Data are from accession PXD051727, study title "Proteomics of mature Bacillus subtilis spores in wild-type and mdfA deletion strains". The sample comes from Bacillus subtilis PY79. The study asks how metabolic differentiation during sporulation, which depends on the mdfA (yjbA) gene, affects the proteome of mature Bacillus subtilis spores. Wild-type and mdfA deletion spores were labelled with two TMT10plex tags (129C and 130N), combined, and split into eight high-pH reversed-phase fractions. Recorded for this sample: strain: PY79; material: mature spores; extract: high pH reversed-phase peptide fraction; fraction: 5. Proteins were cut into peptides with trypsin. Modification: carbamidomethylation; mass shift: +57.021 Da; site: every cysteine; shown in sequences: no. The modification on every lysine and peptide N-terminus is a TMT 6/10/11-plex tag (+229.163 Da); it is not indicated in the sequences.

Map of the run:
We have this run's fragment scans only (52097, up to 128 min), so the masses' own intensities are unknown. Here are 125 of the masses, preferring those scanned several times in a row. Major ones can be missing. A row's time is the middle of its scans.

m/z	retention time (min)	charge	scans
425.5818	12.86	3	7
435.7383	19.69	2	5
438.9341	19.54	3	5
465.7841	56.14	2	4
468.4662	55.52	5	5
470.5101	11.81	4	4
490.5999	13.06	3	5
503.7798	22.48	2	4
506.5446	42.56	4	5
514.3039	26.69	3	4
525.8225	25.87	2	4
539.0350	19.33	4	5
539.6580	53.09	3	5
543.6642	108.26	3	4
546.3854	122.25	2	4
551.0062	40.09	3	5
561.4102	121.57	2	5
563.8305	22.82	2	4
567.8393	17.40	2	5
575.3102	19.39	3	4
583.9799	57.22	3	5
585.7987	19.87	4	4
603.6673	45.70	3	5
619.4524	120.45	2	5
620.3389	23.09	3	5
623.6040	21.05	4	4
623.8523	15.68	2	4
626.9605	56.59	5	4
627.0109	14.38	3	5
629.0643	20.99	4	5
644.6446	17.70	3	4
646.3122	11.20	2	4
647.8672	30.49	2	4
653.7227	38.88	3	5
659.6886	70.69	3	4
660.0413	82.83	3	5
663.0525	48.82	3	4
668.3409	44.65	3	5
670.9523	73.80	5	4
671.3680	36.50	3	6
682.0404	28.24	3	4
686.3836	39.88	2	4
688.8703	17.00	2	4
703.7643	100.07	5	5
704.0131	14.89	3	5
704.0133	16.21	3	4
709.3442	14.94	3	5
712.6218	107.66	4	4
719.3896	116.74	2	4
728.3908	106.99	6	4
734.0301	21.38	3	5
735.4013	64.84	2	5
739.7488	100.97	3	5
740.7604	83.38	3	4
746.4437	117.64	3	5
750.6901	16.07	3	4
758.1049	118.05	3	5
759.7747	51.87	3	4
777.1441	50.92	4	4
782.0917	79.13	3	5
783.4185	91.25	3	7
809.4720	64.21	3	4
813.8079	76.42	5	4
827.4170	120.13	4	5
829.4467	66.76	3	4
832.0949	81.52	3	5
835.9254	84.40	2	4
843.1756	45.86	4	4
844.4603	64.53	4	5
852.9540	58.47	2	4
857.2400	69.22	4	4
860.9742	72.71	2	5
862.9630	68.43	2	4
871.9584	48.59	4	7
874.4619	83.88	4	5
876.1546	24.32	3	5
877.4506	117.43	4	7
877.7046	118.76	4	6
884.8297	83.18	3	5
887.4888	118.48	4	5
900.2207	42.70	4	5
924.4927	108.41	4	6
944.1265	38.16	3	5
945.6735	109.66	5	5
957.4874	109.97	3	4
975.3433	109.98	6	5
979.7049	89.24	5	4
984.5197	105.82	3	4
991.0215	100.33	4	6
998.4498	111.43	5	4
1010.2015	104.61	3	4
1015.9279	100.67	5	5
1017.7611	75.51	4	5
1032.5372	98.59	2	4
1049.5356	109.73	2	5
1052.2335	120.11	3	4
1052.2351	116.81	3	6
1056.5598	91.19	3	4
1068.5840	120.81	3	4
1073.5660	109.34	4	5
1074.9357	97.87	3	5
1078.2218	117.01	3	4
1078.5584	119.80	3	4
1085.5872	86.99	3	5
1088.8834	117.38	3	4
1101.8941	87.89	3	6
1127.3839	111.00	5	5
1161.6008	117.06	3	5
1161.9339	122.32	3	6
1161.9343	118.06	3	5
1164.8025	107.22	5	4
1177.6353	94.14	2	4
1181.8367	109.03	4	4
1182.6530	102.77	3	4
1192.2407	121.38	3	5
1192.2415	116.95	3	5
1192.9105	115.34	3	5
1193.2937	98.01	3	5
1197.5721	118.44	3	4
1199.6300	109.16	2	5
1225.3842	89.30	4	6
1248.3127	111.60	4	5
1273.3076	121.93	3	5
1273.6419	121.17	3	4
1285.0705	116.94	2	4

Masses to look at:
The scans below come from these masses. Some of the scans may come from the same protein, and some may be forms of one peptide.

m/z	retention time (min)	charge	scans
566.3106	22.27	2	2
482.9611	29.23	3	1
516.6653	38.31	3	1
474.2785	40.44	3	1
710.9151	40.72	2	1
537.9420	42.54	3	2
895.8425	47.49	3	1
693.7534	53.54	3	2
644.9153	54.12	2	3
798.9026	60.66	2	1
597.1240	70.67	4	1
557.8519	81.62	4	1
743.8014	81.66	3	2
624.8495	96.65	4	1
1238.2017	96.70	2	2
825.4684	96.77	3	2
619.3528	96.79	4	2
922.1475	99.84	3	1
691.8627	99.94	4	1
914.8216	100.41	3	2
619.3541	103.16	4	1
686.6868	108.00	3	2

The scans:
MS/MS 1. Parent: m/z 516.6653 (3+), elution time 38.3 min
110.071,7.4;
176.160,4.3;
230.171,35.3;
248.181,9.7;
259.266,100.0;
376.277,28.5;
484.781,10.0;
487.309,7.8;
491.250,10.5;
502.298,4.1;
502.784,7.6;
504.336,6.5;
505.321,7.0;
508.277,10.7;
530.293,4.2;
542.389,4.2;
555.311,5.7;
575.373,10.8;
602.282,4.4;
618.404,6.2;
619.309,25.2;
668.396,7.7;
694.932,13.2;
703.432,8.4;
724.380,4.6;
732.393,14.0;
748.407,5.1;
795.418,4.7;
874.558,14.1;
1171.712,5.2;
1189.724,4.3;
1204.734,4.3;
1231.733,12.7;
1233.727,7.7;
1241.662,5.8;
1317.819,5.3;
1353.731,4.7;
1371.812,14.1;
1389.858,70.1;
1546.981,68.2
Fragment assignments: y1 +K 376.277, y5 748.407, y7 +KV 1204.734, b7 1171.712, parent 1546.981, tag ion 230.171
Peptide: LKVAEGDK picked at isotope +1 (confidence 45%); alternatively something unlisted (confidence 55%)
From: DNA-directed RNA polymerase subunit beta' (rpoC, P37871), if the peptide is right

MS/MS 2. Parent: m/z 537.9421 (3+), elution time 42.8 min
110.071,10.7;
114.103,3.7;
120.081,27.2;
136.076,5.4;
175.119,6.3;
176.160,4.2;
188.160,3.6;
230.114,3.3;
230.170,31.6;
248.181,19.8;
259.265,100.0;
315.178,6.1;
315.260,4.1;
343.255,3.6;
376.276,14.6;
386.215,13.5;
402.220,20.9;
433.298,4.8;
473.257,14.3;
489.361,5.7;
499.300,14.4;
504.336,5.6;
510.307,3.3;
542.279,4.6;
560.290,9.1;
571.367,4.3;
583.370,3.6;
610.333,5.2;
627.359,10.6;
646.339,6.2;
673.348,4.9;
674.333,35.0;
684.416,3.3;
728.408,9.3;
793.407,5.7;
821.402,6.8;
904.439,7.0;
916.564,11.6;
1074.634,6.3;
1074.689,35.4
Fragment assignments: y1 +R 175.119, b5 673.348, y3-CH4SO 315.178, y4-CH4SO 386.215, y5-CH4SO 499.300, y6-CH4SO 627.359, y6-NH3 674.333, y7-CH4SO 728.408, b4-NH3 542.279, b7-NH3 904.439, Imm-F 120.081, tag ion 230.170
Peptide: GNASNFTQLAGM[+15.9949]R (confidence 60%); alternatively something unlisted (confidence 40%)
From: DNA-directed RNA polymerase subunit beta' (rpoC, P37871), if the peptide is right

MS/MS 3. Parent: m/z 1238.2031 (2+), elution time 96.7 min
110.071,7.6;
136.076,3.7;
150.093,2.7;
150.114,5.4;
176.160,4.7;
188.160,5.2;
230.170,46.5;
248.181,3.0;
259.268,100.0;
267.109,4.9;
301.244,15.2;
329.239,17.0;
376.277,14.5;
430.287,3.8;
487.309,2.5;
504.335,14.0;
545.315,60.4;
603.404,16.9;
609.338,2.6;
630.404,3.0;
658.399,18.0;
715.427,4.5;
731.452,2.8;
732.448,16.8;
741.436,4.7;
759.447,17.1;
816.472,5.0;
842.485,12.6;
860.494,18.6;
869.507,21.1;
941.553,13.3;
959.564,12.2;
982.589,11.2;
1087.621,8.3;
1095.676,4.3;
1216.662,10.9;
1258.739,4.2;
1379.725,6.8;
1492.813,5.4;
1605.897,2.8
Fragment assignments: y1 +K 376.277, y2 +Q 504.335, y3 +V 603.404, y4 +E 732.448, y5 +H 869.507, y6 +L 982.589, y7 +L 1095.676, y8 +Y 1258.739, b1 +V 329.239, b2 +T 430.287, b3 +D 545.315, b4 +L 658.399, b5 +T 759.447, b6 +T 860.494, b7 +V 959.564, b8 +Q 1087.621, b9 +E 1216.662, b10 +Y 1379.725, b11 +L 1492.813, b12 +L 1605.897, y2-NH3 487.309, y4-NH3 715.427, b5-H2O 741.436, b6-H2O 842.485, b7-H2O 941.553, a1 301.244, a4 630.404, a5 731.452, int(HE) 267.109, Imm-H 110.071, Imm-Y 136.076, tag ion 230.170
Peptide: VTDLTTVQEYLLHEVQK picked at isotope +1 (confidence 99%)
From: DNA-directed RNA polymerase subunit beta' (rpoC, P37871)

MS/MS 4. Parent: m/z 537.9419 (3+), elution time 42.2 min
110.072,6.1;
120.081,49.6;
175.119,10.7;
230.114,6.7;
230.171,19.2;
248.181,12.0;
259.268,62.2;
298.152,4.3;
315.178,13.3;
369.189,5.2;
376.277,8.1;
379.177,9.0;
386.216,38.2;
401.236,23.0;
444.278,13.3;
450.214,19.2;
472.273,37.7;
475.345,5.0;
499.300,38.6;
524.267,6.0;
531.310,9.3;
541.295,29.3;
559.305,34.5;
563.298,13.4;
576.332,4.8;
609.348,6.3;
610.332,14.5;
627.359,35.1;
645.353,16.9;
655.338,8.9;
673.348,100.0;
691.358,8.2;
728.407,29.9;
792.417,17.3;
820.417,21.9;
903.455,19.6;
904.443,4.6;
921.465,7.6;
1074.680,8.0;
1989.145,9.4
Fragment assignments: y1 +R 175.119, y3 +GM[+15.9949] 379.177, y4 +A 450.214, y5 +L 563.298, y6 +Q 691.358, b2 +GN 401.236, b3 +A 472.273, b4 +S 559.305, b5 +N 673.348, b6 +F 820.417, b7 +T 921.465, y3-CH4SO 315.178, y4-CH4SO 386.216, y5-CH4SO 499.300, y6-CH4SO 627.359, y7-CH4SO 728.407, b4-H2O 541.295, b5-H2O 655.338, b7-H2O 903.455, b7-NH3 904.443, a3 444.278, a4 531.310, a5 645.353, a6 792.417, int(TQ) 230.114, Imm-F 120.081, tag ion 230.171
Peptide: GNASNFTQLAGM[+15.9949]R (confidence 99%)
From: DNA-directed RNA polymerase subunit beta' (rpoC, P37871)

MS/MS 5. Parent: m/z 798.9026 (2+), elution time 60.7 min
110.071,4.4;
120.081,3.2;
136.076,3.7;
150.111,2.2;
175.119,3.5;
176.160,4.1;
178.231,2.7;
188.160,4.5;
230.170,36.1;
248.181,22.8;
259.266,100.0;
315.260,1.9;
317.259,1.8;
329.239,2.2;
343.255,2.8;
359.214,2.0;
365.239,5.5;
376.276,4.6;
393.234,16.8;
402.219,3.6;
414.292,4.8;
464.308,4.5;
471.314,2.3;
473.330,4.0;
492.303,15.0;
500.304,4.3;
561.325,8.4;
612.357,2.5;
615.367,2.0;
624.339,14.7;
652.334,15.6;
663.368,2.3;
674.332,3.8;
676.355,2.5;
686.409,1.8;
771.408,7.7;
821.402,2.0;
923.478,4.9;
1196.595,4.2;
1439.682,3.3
Fragment assignments: y1 +R 175.119, y8 923.478, b2 +GN[+0.9840] 402.219, b5 +ASN 674.332, b6 +F 821.402, Imm-F 120.081, tag ion 230.170
Peptide: GN[+0.9840]ASNFTQLAGMR (confidence 50%); alternatively GNASN[+0.9840]FTQLAGMR (confidence 15%); alternatively something unlisted (confidence 35%)
The doubt is over which residue is modified.
From: DNA-directed RNA polymerase subunit beta' (rpoC, P37871), if the peptide is right

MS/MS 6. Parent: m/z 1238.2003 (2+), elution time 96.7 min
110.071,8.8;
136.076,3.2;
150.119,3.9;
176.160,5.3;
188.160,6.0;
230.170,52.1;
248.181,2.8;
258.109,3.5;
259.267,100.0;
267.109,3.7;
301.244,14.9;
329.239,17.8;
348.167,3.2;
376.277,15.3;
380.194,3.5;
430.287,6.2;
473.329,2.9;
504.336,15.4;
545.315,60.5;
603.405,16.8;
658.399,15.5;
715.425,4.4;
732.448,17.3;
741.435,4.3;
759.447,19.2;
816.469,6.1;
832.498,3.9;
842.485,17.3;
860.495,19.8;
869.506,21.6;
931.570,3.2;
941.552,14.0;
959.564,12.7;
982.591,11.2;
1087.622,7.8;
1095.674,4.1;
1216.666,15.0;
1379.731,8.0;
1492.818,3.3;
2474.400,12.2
Fragment assignments: y1 +K 376.277, y2 +Q 504.336, y3 +V 603.405, y4 +E 732.448, y5 +H 869.506, y6 +L 982.591, y7 +L 1095.674, b1 +V 329.239, b2 +T 430.287, b3 +D 545.315, b4 +L 658.399, b5 +T 759.447, b6 +T 860.495, b7 +V 959.564, b8 +Q 1087.622, b9 +E 1216.666, b10 +Y 1379.731, b11 +L 1492.818, y4-NH3 715.425, b5-H2O 741.435, b6-H2O 842.485, b7-H2O 941.552, a1 301.244, a6 832.498, a7 931.570, parent 2474.400, int(QE) 258.109, int(HE) 267.109, int(LHE) 380.194, Imm-H 110.071, Imm-Y 136.076, tag ion 230.170
Peptide: VTDLTTVQEYLLHEVQK picked at isotope +1 (confidence 99%)
From: DNA-directed RNA polymerase subunit beta' (rpoC, P37871)

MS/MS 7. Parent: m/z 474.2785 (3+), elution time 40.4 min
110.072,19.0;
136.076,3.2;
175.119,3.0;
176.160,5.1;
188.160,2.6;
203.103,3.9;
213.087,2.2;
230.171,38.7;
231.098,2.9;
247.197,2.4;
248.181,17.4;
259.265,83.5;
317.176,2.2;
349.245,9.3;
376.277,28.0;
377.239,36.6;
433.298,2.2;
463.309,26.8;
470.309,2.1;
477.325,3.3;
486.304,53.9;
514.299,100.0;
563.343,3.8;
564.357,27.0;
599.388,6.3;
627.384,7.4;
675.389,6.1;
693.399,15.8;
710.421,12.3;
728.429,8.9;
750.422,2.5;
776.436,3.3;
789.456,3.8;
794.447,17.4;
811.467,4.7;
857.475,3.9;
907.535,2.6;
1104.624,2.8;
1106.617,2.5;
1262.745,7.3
Fragment assignments: y1 +K 376.277, y2 +S 463.309, y3 +T 564.357, y4 +E 693.399, y5 +T 794.447, y6 +I 907.535, b1 +F 377.239, b2 +H 514.299, b3 +I 627.384, b4 +T 728.429, b5 +E 857.475, y4-H2O 675.389, y5-H2O 776.436, b4-H2O 710.421, a1 349.245, a2 486.304, a3 599.388, int(TE-CO) 203.103, int(TE-H2O) 213.087, int(TE) 231.098, Imm-H 110.072, tag ion 230.171
Peptide: FHITETSK (confidence 99%)
From: DNA-directed RNA polymerase subunit beta' (rpoC, P37871)

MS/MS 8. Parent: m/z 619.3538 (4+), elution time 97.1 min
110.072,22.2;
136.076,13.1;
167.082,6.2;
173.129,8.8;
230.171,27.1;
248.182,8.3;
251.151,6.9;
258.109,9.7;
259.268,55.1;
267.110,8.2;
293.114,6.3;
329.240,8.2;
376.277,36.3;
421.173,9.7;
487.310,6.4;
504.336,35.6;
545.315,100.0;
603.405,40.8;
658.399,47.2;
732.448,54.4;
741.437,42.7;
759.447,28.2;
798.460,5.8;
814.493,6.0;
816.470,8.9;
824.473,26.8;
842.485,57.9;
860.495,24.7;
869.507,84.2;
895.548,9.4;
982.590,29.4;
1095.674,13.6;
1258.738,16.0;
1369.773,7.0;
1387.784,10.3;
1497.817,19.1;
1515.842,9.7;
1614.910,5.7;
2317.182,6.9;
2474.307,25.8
Fragment assignments: y1 +K 376.277, y2 +Q 504.336, y3 +V 603.405, y4 +E 732.448, y5 +H 869.507, y6 +L 982.590, y7 +L 1095.674, y8 +Y 1258.738, y9 +E 1387.784, y10 +Q 1515.842, y11 +V 1614.910, b1 +V 329.240, b3 +TD 545.315, b4 +L 658.399, b5 +T 759.447, b6 +T 860.495, y2-NH3 487.310, y9-H2O 1369.773, b5-H2O 741.437, b6-H2O 842.485, int(LH) 251.151, int(QE) 258.109, int(HE) 267.110, int(EY) 293.114, int(QEY) 421.173, Imm-H 110.072, Imm-Y 136.076, tag ion 230.171
Peptide: VTDLTTVQEYLLHEVQK (confidence 99%)
From: DNA-directed RNA polymerase subunit beta' (rpoC, P37871)

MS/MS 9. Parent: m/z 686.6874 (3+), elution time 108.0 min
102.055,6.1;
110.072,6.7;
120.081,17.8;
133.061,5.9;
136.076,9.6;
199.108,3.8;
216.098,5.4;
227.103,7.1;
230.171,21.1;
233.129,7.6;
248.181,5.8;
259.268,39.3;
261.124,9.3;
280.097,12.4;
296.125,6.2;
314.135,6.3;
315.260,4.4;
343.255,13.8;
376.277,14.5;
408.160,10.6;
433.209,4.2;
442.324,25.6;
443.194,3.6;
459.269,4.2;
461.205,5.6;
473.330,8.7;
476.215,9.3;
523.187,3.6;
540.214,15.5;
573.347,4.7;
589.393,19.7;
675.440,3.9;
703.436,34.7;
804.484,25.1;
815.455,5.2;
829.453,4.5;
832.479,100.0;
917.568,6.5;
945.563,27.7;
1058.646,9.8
Fragment assignments: y1 +N 133.061, y2 +M[+15.9949] 280.097, y4 +PY 540.214, b1 +L 343.255, b2 +V 442.324, b3 +F 589.393, b4 +N 703.436, b5 +E 832.479, b6 +I 945.563, b7 +L 1058.646, y2-CH4SO 216.098, y4-CH4SO 476.215, y4-NH3 523.187, b5-NH3 815.455, a1 315.260, a4 675.440, a5 804.484, a6 917.568, int(PE-CO) 199.108, int(PE) 227.103, int(PY-CO) 233.129, int(PY) 261.124, int(PES-H2O) 296.125, int(PES) 314.135, int(PYM[+15.9949]) 408.160, int(PESF) 461.205, Imm-E 102.055, Imm-F 120.081, Imm-Y 136.076, tag ion 230.171
Peptide: LVFNEILPESFPYM[+15.9949]N (confidence 99%)
From: DNA-directed RNA polymerase subunit beta' (rpoC, P37871)

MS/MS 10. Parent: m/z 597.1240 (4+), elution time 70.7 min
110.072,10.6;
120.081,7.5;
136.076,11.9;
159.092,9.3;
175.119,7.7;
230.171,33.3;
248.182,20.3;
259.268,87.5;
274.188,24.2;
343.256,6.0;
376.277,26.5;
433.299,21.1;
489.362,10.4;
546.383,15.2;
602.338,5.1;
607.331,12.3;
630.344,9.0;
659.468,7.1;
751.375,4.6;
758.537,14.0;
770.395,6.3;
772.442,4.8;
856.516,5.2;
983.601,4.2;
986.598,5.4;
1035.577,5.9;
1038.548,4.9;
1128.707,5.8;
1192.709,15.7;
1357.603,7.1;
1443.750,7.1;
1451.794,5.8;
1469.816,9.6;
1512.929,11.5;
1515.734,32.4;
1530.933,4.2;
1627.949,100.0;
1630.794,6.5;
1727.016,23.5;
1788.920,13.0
Fragment assignments: y1 +K 376.277, y2 +G 433.299, y3 +I 546.383, y4 +I 659.468, y5 +V 758.537, b3 +RDE 630.344, b5 +LL 856.516, b9 1512.929, b10 +N[+0.9840] 1627.949, b11 +V 1727.016, int(KEN[+0.9840]) 602.338, tag ion 230.171
Peptide: RDELLGLKEN[+0.9840]VIIGK (confidence 90%); alternatively RDELLGLKENVIIGK picked at isotope +1 (confidence 5%)
A deamidated peptide is hard to tell from a heavier isotope of the unmodified one.
From: DNA-directed RNA polymerase subunit beta' (rpoC, P37871)

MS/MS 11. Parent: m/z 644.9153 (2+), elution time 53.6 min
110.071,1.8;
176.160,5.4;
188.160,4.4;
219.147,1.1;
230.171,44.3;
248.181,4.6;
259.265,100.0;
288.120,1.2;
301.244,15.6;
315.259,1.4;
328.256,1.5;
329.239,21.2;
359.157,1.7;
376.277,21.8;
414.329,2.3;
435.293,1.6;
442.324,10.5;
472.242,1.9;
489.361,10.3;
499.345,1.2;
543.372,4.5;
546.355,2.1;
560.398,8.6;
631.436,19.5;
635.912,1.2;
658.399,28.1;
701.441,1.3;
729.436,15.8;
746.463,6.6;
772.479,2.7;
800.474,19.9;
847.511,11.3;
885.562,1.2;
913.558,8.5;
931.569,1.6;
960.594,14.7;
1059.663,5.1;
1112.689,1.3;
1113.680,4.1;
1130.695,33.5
Fragment assignments: y1 +K 376.277, y2 +I 489.361, y3 +A 560.398, y4 +A 631.436, y5 +D 746.463, y6 +T 847.511, y7 +L 960.594, b1 +V 329.239, b2 +L 442.324, b3 +T 543.372, b4 +D 658.399, b5 +A 729.436, b6 +A 800.474, b7 +I 913.558, a1 301.244, a2 414.329, a5 701.441, a6 772.479, a7 885.562, parent-H2O²⁺ 635.912, int(TDA) 288.120, int(TDAA) 359.157, tag ion 230.171
Peptide: VLTDAAIK (confidence 99%)
From: DNA-directed RNA polymerase subunit beta' (rpoC, P37871)

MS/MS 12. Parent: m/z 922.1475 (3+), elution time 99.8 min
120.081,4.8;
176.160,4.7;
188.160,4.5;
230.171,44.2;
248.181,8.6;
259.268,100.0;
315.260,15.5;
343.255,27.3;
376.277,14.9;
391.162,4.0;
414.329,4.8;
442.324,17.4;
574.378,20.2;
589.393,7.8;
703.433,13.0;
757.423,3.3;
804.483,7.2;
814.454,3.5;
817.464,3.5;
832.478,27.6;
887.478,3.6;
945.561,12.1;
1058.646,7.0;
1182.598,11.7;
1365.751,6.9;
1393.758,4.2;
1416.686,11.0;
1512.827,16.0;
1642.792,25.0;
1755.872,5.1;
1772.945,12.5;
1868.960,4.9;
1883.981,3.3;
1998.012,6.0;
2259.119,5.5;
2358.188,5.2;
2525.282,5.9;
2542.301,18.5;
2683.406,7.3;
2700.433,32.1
Against scan 9, the neutral mass is about 706.38 Da heavier. Recurring here: that scan's b1, b2, b3, b4, b5, b6 and b7.
Fragment assignments: y1 +K 376.277, y3 +PT 574.378, y5 +NE 817.464, b1 +L 343.255, b2 +V 442.324, b3 +F 589.393, b4 +N 703.433, b5 +E 832.478, b6 +I 945.561, b7 +L 1058.646, b10 +PE[+21.9819]S 1393.758, y12-CH4SO 1642.792, y13-CH4SO 1755.872, y14-CH4SO 1868.960, y15-CH4SO 1998.012, y17-CH4SO 2259.119, y18-CH4SO 2358.188, b14-CH4SO 1883.981, a1 315.260, a2 414.329, a5 804.483, int(FNE) 391.162, Imm-F 120.081, tag ion 230.171
Peptide: LVFNEILPESFPYM[+15.9949]NEPTK with a sodium ion in place of a proton (+21.982 Da) (unlocalised) (confidence 90%)
From: DNA-directed RNA polymerase subunit beta' (rpoC, P37871)

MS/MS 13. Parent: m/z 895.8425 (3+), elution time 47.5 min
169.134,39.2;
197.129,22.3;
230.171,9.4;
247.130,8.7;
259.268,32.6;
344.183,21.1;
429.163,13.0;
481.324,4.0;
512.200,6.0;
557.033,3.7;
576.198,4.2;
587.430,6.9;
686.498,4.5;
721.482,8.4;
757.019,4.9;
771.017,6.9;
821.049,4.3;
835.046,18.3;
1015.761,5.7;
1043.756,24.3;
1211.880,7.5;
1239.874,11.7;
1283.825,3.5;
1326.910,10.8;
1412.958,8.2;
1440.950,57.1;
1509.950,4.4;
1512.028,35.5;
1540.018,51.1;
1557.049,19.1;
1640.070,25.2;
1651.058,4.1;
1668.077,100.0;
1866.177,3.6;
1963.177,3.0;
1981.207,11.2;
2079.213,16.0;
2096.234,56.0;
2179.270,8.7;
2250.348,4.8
Fragment assignments: y2 +VE 247.130, y3 +P 344.183, b1 +K 587.430, b2 +V 686.498, b3 +K 1043.756, b5 +PV 1239.874, b6 +S 1326.910, b7 +N 1440.950, b8 +V 1540.018, b9 +Q 1668.077, b11 +PT 1866.177, b12 +D 1981.207, b13 +D 2096.234, b9-NH3 1651.058, b13-NH3 2079.213, b14-CH4SO 2179.270, a3 1015.761, a5 1211.880, a7 1412.958, a8 1512.028, int(PV-CO) 169.134, int(PV) 197.129, int(PTDD) 429.163, int(PTDDM[+15.9949]) 576.198, tag ion 230.171
Peptide: KVKPVSNVQPTDDM[+15.9949]VPVE (confidence 99%)
From: DNA-directed RNA polymerase subunit beta' (rpoC, P37871)

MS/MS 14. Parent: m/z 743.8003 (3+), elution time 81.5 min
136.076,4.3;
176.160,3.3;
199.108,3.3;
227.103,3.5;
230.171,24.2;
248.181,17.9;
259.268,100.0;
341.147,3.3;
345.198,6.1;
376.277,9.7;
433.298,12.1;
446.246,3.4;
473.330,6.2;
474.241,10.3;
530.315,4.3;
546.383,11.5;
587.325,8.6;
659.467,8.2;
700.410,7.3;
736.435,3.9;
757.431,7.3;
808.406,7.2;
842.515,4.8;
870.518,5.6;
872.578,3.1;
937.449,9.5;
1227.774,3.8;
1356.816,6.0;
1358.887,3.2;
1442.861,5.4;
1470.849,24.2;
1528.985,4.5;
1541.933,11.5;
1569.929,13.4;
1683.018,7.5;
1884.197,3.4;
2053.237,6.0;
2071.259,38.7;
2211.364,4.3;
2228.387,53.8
Fragment assignments: y1 +K 376.277, y2 +G 433.298, y3 +I 546.383, y4 +I 659.467, y6 +NV 872.578, y8 +KE 1358.887, y10 +GL 1528.985, y13 +ELL 1884.197, b1 +D 345.198, b2 +E 474.241, b3 +L 587.325, b4 +L 700.410, b5 +G 757.431, b6 +L 870.518, b7 +K 1227.774, b8 +E 1356.816, b9 +N 1470.849, b10 +V 1569.929, b11 +I 1683.018, a2 446.246, a6 842.515, a9 1442.861, a10 1541.933, parent 2228.387, tag ion 230.171
Peptide: DELLGLKENVIIGK picked at isotope +1 (confidence 99%)
From: DNA-directed RNA polymerase subunit beta' (rpoC, P37871)

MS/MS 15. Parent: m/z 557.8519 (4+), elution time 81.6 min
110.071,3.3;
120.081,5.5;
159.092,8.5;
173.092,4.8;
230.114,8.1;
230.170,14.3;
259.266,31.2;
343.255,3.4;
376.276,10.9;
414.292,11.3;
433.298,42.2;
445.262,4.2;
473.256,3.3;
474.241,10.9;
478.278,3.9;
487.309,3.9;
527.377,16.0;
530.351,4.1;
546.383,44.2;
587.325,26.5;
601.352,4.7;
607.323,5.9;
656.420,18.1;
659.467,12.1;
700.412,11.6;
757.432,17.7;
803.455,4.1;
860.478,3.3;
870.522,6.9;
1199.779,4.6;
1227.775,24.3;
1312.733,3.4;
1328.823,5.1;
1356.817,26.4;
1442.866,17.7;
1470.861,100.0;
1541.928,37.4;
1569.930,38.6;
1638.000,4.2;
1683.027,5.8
Against scan 10, this peptide measures about 157.09 Da lighter. The peaks in common include that scan's y1, y2, y3 and y4. Shifted by that mass: that scan's b10 to 1470.861 (b9 here), b11 to 1569.930 (b10 here).
Fragment assignments: y1 +K 376.276, y2 +G 433.298, y3 +I 546.383, y4 +I 659.467, b2 +DE 474.241, b3 +L 587.325, b4 +L 700.412, b5 +G 757.432, b6 +L 870.522, b7 +K 1227.775, b8 +E 1356.817, b9 +N 1470.861, b10 +V 1569.930, b11 +I 1683.027, a7 1199.779, a8 1328.823, a9 1442.866, a10 1541.928, int(KE) 487.309, int(KEN) 601.352, tag ion 230.170
Peptide: DELLGLKENVIIGK (confidence 99%)
From: DNA-directed RNA polymerase subunit beta' (rpoC, P37871)

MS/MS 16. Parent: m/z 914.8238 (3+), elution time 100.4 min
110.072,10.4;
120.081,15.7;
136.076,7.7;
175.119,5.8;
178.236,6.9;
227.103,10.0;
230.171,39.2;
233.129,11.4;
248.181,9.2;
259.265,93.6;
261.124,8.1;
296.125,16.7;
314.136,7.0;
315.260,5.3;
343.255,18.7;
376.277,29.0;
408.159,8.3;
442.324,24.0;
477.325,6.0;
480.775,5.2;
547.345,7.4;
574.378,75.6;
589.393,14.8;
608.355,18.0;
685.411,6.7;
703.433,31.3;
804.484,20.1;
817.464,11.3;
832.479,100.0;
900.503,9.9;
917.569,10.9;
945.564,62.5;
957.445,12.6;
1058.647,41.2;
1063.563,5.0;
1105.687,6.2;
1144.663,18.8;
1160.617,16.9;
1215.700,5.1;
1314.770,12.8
Compared with scan 12, this peptide measures about 21.97 Da lighter. The peaks in common include that scan's b3, b4, b5, b6, b7, y1, y3 and y5.
Fragment assignments: y1 +K 376.277, y2 +T 477.325, y3 +P 574.378, y5 +NE 817.464, b1 +L 343.255, b2 +V 442.324, b3 +F 589.393, b4 +N 703.433, b5 +E 832.479, b6 +I 945.564, b7 +L 1058.647, y4-H2O 685.411, y6-CH4SO 900.503, y7-CH4SO 1063.563, y8-CH4SO 1160.617, a1 315.260, a5 804.484, a6 917.569, int(PE) 227.103, int(PY-CO) 233.129, int(PY) 261.124, int(PES-H2O) 296.125, int(PES) 314.136, int(PYM[+15.9949]) 408.159, Imm-F 120.081, Imm-Y 136.076, tag ion 230.171
Peptide: LVFNEILPESFPYM[+15.9949]NEPTK (confidence 99%)
From: DNA-directed RNA polymerase subunit beta' (rpoC, P37871)

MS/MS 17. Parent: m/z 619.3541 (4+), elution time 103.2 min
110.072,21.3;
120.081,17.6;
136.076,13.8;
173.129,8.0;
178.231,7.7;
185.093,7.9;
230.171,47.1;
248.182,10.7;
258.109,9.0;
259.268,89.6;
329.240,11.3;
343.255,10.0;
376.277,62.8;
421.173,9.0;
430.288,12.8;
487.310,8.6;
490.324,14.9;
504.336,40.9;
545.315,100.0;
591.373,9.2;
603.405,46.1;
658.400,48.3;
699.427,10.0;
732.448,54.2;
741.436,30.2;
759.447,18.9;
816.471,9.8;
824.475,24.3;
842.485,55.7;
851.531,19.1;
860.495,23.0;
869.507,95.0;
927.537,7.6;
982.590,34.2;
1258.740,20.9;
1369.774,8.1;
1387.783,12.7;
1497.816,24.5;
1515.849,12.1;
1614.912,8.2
Same precursor as scan 8, but 6 min later. Recurring here: scan 8's y3, y4, y5, y6, y8, y9, y10 and y11.
Fragment assignments: y1 +K 376.277, y2 +Q 504.336, y3 +V 603.405, y4 +E 732.448, y5 +H 869.507, y6 +L 982.590, y8 +YL 1258.740, y9 +E 1387.783, y10 +Q 1515.849, y11 +V 1614.912, b1 +V 329.240, b2 +T 430.288, b3 +D 545.315, b4 +L 658.400, b5 +T 759.447, b6 +T 860.495, y2-NH3 487.310, y9-H2O 1369.774, b5-H2O 741.436, b6-H2O 842.485, int(QE) 258.109, int(QEY) 421.173, Imm-H 110.072, Imm-Y 136.076, tag ion 230.171
Peptide: VTDLTTVQEYLLHEVQK (confidence 99%)
From: DNA-directed RNA polymerase subunit beta' (rpoC, P37871)

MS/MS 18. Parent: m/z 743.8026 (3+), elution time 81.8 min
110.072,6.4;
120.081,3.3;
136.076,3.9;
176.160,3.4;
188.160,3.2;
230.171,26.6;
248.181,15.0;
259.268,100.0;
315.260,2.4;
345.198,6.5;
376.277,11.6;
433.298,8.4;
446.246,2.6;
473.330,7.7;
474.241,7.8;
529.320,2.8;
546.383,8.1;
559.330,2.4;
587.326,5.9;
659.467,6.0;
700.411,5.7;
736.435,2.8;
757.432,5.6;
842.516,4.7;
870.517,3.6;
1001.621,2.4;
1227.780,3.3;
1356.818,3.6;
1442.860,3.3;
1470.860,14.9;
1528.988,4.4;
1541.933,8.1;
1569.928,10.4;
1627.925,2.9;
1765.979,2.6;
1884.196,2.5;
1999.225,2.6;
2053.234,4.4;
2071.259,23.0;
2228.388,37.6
Fragment assignments: y1 +K 376.277, y2 +G 433.298, y3 +I 546.383, y4 +I 659.467, y7 +ENV 1001.621, y10 +GLK 1528.988, y13 +ELL 1884.196, b1 +D 345.198, b2 +E 474.241, b3 +L 587.326, b4 +L 700.411, b5 +G 757.432, b6 +L 870.517, b7 +K 1227.780, b8 +E 1356.818, b9 +N 1470.860, b10 +V 1569.928, a2 446.246, a3 559.330, a6 842.516, a9 1442.860, a10 1541.933, parent 2228.388, tag ion 230.171
Peptide: DELLGLKENVIIGK picked at isotope +1 (confidence 99%)
From: DNA-directed RNA polymerase subunit beta' (rpoC, P37871)

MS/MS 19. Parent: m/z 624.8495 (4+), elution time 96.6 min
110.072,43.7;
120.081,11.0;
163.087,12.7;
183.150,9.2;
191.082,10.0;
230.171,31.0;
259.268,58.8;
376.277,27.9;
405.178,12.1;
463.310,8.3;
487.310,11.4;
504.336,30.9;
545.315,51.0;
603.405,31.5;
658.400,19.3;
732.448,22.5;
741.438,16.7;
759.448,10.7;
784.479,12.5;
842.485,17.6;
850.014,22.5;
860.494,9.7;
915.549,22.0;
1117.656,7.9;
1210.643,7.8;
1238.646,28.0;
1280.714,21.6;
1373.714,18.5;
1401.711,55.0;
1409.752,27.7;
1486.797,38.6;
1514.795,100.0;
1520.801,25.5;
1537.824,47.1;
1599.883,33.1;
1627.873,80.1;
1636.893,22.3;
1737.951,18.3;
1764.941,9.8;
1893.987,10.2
Against scan 17, this peptide measures about 21.98 Da heavier. Recurring here: scan 17's b3, b4, b5, b6, y1, y2, y3 and y4. Moved by the same mass: that scan's y10 to 1537.824, y11 to 1636.893.
Fragment assignments: y1 +K 376.277, y2 +Q 504.336, y3 +V 603.405, y4 +E 732.448, y10 1537.824, y11 +V 1636.893, y12 +T 1737.951, b3 +VTD 545.315, b4 +L 658.400, b5 +T 759.448, b6 +T 860.494, b9 +VQE[+21.9819] 1238.646, b10 +Y 1401.711, b11 +L 1514.795, b12 +L 1627.873, b13 +H 1764.941, b14 +E 1893.987, y2-NH3 487.310, y10-NH3 1520.801, b5-H2O 741.438, b6-H2O 842.485, a10 1373.714, a11 1486.797, a12 1599.883, Imm-H 110.072, tag ion 230.171
Peptide: VTDLTTVQEYLLHEVQK and a sodium ion in place of a proton (+21.982 Da), position not fixed by the fragments (confidence 90%)
From: DNA-directed RNA polymerase subunit beta' (rpoC, P37871)

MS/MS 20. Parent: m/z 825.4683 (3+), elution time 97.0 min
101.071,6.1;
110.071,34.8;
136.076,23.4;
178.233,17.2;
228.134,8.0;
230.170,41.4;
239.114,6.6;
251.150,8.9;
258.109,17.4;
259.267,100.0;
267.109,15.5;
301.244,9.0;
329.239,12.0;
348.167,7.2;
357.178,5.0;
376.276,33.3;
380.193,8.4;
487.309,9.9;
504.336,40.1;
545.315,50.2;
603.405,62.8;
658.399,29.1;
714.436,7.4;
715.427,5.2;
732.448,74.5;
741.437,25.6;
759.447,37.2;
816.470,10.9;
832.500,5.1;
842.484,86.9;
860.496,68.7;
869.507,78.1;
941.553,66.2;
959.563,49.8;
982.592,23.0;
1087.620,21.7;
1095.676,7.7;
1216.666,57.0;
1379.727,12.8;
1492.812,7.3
The same neutral mass as scan 8, in a different charge state and at about the same time. Recurring here: that scan's b6, y1, y2, y3, y4, y5, y6 and y7.
Fragment assignments: y1 +K 376.276, y2 +Q 504.336, y3 +V 603.405, y4 +E 732.448, y5 +H 869.507, y6 +L 982.592, y7 +L 1095.676, b1 +V 329.239, b3 +TD 545.315, b4 +L 658.399, b5 +T 759.447, b6 +T 860.496, b7 +V 959.563, b8 +Q 1087.620, b9 +E 1216.666, b10 +Y 1379.727, b11 +L 1492.812, y2-NH3 487.309, y4-H2O 714.436, y4-NH3 715.427, b5-H2O 741.437, b6-H2O 842.484, b7-H2O 941.553, a1 301.244, a6 832.500, int(VQ) 228.134, int(HE-CO) 239.114, int(LH) 251.150, int(QE) 258.109, int(HE) 267.109, int(VQE) 357.178, int(LHE) 380.193, Imm-Q 101.071, Imm-H 110.071, Imm-Y 136.076, tag ion 230.170
Peptide: VTDLTTVQEYLLHEVQK (confidence 99%)
From: DNA-directed RNA polymerase subunit beta' (rpoC, P37871)

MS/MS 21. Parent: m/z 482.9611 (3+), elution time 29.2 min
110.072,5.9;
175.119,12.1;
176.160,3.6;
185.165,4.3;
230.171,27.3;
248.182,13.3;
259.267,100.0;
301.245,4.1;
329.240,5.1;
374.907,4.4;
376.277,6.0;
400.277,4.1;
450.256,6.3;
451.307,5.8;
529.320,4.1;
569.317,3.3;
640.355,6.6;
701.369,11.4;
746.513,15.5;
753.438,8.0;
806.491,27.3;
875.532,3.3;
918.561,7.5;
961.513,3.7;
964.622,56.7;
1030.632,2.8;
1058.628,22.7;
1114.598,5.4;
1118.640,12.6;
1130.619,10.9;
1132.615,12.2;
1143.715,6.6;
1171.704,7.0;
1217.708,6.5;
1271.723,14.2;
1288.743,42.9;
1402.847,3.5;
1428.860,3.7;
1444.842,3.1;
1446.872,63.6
Fragment assignments: y1 +R 175.119, y4 +KIT 746.513, y6 +GD 918.561, y8 +AE 1118.640, b1 +V 329.240, b2 +A 400.277, b3 +E 529.320, b5 +GD 701.369, b6 +K 1058.628, b7 +I 1171.704, a1 301.245, a6 1030.632, a7 1143.715, parent 1446.872, tag ion 230.171
Peptide: VAEGDKITR (confidence 99%)
From: DNA-directed RNA polymerase subunit beta' (rpoC, P37871)

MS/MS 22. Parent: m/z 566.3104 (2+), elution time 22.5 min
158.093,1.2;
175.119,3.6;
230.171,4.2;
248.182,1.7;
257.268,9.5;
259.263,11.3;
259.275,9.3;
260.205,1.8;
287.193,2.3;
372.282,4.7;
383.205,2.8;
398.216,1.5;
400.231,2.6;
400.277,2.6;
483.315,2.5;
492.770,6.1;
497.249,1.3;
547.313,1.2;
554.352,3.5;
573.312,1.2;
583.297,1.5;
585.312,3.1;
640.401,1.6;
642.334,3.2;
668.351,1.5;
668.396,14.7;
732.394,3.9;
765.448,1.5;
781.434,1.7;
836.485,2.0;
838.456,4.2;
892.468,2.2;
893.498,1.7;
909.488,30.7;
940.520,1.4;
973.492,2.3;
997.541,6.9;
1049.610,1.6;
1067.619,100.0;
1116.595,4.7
Fragment assignments: y1 +R 175.119, y4 +PAG 400.231, y6 +AN 585.312, b1 +G 287.193, b2 +L 400.277, b3 +M[+15.9949] 547.313, b5 +AN 732.394, y1-NH3 158.093, y4-NH3 383.205, y5-NH3 497.249, y7-CH4SO 668.351, y8-CH4SO 781.434, b3-CH4SO 483.315, b4-CH4SO 554.352, b5-CH4SO 668.396, b6-CH4SO 765.448, b7-CH4SO 836.485, a2 372.282, tag ion 230.171
Peptide: GLM[+15.9949]ANPAGR (confidence 90%)
From: DNA-directed RNA polymerase subunit beta' (rpoC, P37871)

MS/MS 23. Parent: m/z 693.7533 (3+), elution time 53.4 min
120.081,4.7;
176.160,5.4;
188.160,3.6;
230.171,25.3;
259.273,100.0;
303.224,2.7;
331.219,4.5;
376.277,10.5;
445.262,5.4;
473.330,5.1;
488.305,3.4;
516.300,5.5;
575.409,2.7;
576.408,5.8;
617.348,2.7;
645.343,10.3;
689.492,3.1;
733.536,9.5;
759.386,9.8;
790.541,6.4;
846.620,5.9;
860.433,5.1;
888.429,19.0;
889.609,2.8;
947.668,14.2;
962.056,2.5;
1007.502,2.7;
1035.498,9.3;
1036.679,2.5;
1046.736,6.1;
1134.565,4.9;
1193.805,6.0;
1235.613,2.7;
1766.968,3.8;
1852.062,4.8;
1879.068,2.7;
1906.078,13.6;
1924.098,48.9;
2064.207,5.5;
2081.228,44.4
Fragment assignments: no assignments
Peptide: none found
Part of the spectrum fits: TNAENEFVTIKK (3+, m/z 694.41): y1 376.277, b2 445.262, b3 516.300, b4 645.343, y2 733.536, b5 759.386, y3 846.620, b6 888.429, y4 947.668, b7 1035.498, y5 1046.736, b8 1134.565, y6 1193.805, b9 1235.613

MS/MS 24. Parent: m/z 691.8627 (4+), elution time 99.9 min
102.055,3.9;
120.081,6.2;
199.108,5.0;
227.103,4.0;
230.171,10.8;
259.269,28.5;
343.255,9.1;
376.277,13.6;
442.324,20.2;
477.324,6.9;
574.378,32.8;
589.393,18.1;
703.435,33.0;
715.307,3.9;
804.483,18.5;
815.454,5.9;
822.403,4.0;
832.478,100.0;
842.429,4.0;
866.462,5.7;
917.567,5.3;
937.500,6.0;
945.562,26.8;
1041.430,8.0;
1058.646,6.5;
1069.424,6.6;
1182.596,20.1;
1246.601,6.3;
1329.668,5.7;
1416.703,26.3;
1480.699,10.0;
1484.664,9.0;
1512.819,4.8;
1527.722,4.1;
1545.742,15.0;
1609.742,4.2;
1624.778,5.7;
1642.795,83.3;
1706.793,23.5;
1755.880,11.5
The same neutral mass and time as scan 12, whose b2, b3, b4, b5, b6, b7 and y3 recur. So this is probably the same peptide, although on its own this scan gives no match.
Fragment assignments: no assignments
Peptide: no confident match

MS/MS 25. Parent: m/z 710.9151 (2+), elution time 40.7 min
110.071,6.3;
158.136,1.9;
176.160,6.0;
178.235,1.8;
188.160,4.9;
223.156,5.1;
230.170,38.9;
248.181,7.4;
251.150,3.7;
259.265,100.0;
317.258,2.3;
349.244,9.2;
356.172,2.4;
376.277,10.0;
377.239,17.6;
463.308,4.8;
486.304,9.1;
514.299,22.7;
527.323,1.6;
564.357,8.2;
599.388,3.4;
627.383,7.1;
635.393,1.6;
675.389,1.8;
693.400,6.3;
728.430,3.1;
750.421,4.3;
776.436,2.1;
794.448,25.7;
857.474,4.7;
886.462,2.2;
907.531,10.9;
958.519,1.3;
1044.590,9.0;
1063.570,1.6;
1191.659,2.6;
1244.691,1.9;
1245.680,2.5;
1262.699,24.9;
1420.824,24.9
Same neutral mass as scan 7, at another charge and at about the same time. The peaks in common include that scan's b4, b5, y1, y2, y3, y4, y5 and y6.
Fragment assignments: y1 +K 376.277, y2 +S 463.308, y3 +T 564.357, y4 +E 693.400, y5 +T 794.448, y6 +I 907.531, y7 +H 1044.590, b1 +F 377.239, b2 +H 514.299, b3 +I 627.383, b4 +T 728.430, b5 +E 857.474, b6 +T 958.519, y4-H2O 675.389, y5-H2O 776.436, a1 349.244, a2 486.304, a3 599.388, parent 1420.824, int(HI-CO) 223.156, int(HI) 251.150, Imm-H 110.071, tag ion 230.170
Peptide: FHITETSK (confidence 99%)
From: DNA-directed RNA polymerase subunit beta' (rpoC, P37871)

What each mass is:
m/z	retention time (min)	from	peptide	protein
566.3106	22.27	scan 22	GLM[+15.9949]ANPAGR	rpoC
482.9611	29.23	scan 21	VAEGDKITR	rpoC
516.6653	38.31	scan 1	LKVAEGDK picked at isotope +1 (only a guess)	rpoC, if the peptide is right
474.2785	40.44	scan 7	FHITETSK	rpoC
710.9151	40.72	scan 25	FHITETSK	rpoC
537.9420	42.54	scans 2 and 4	GNASNFTQLAGM[+15.9949]R	rpoC
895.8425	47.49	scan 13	KVKPVSNVQPTDDM[+15.9949]VPVE	rpoC
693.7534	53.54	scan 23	unassigned	-
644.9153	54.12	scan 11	VLTDAAIK	rpoC
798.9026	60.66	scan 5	GN[+0.9840]ASNFTQLAGMR (uncertain)	rpoC, if the peptide is right
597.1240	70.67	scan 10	RDELLGLKEN[+0.9840]VIIGK	rpoC
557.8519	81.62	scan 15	DELLGLKENVIIGK	rpoC
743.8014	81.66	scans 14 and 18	DELLGLKENVIIGK picked at isotope +1	rpoC
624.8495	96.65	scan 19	VTDLTTVQEYLLHEVQK with a sodium ion in place of a proton (+21.982 Da); the site is not settled	rpoC
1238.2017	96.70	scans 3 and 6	VTDLTTVQEYLLHEVQK picked at isotope +1	rpoC
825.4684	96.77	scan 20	VTDLTTVQEYLLHEVQK	rpoC
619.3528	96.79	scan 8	VTDLTTVQEYLLHEVQK	rpoC
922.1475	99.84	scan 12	LVFNEILPESFPYM[+15.9949]NEPTK, carrying a sodium ion in place of a proton (+21.982 Da) at an undetermined site	rpoC
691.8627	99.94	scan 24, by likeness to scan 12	LVFNEILPESFPYM[+15.9949]NEPTK, carrying a sodium ion in place of a proton (+21.982 Da) at an undetermined site	rpoC
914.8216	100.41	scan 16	LVFNEILPESFPYM[+15.9949]NEPTK	rpoC
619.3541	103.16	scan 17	VTDLTTVQEYLLHEVQK	rpoC
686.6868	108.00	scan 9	LVFNEILPESFPYM[+15.9949]N	rpoC

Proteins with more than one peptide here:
- Scans 3, 4, 6, 7, 8, 9, 10, 11, 12, 13, 14, 15, 16, 17, 18, 19, 20, 21, 22 and 25: 11 peptides of DNA-directed RNA polymerase subunit beta' (rpoC, P37871). These scans cover residues 565-583, 631-638, 736-757, 1012-1020, 1037-1053, 1145-1152, 1155-1169 and 1182-1199 of its 1199 residues. Scans 1, 2 and 5 may belong here too.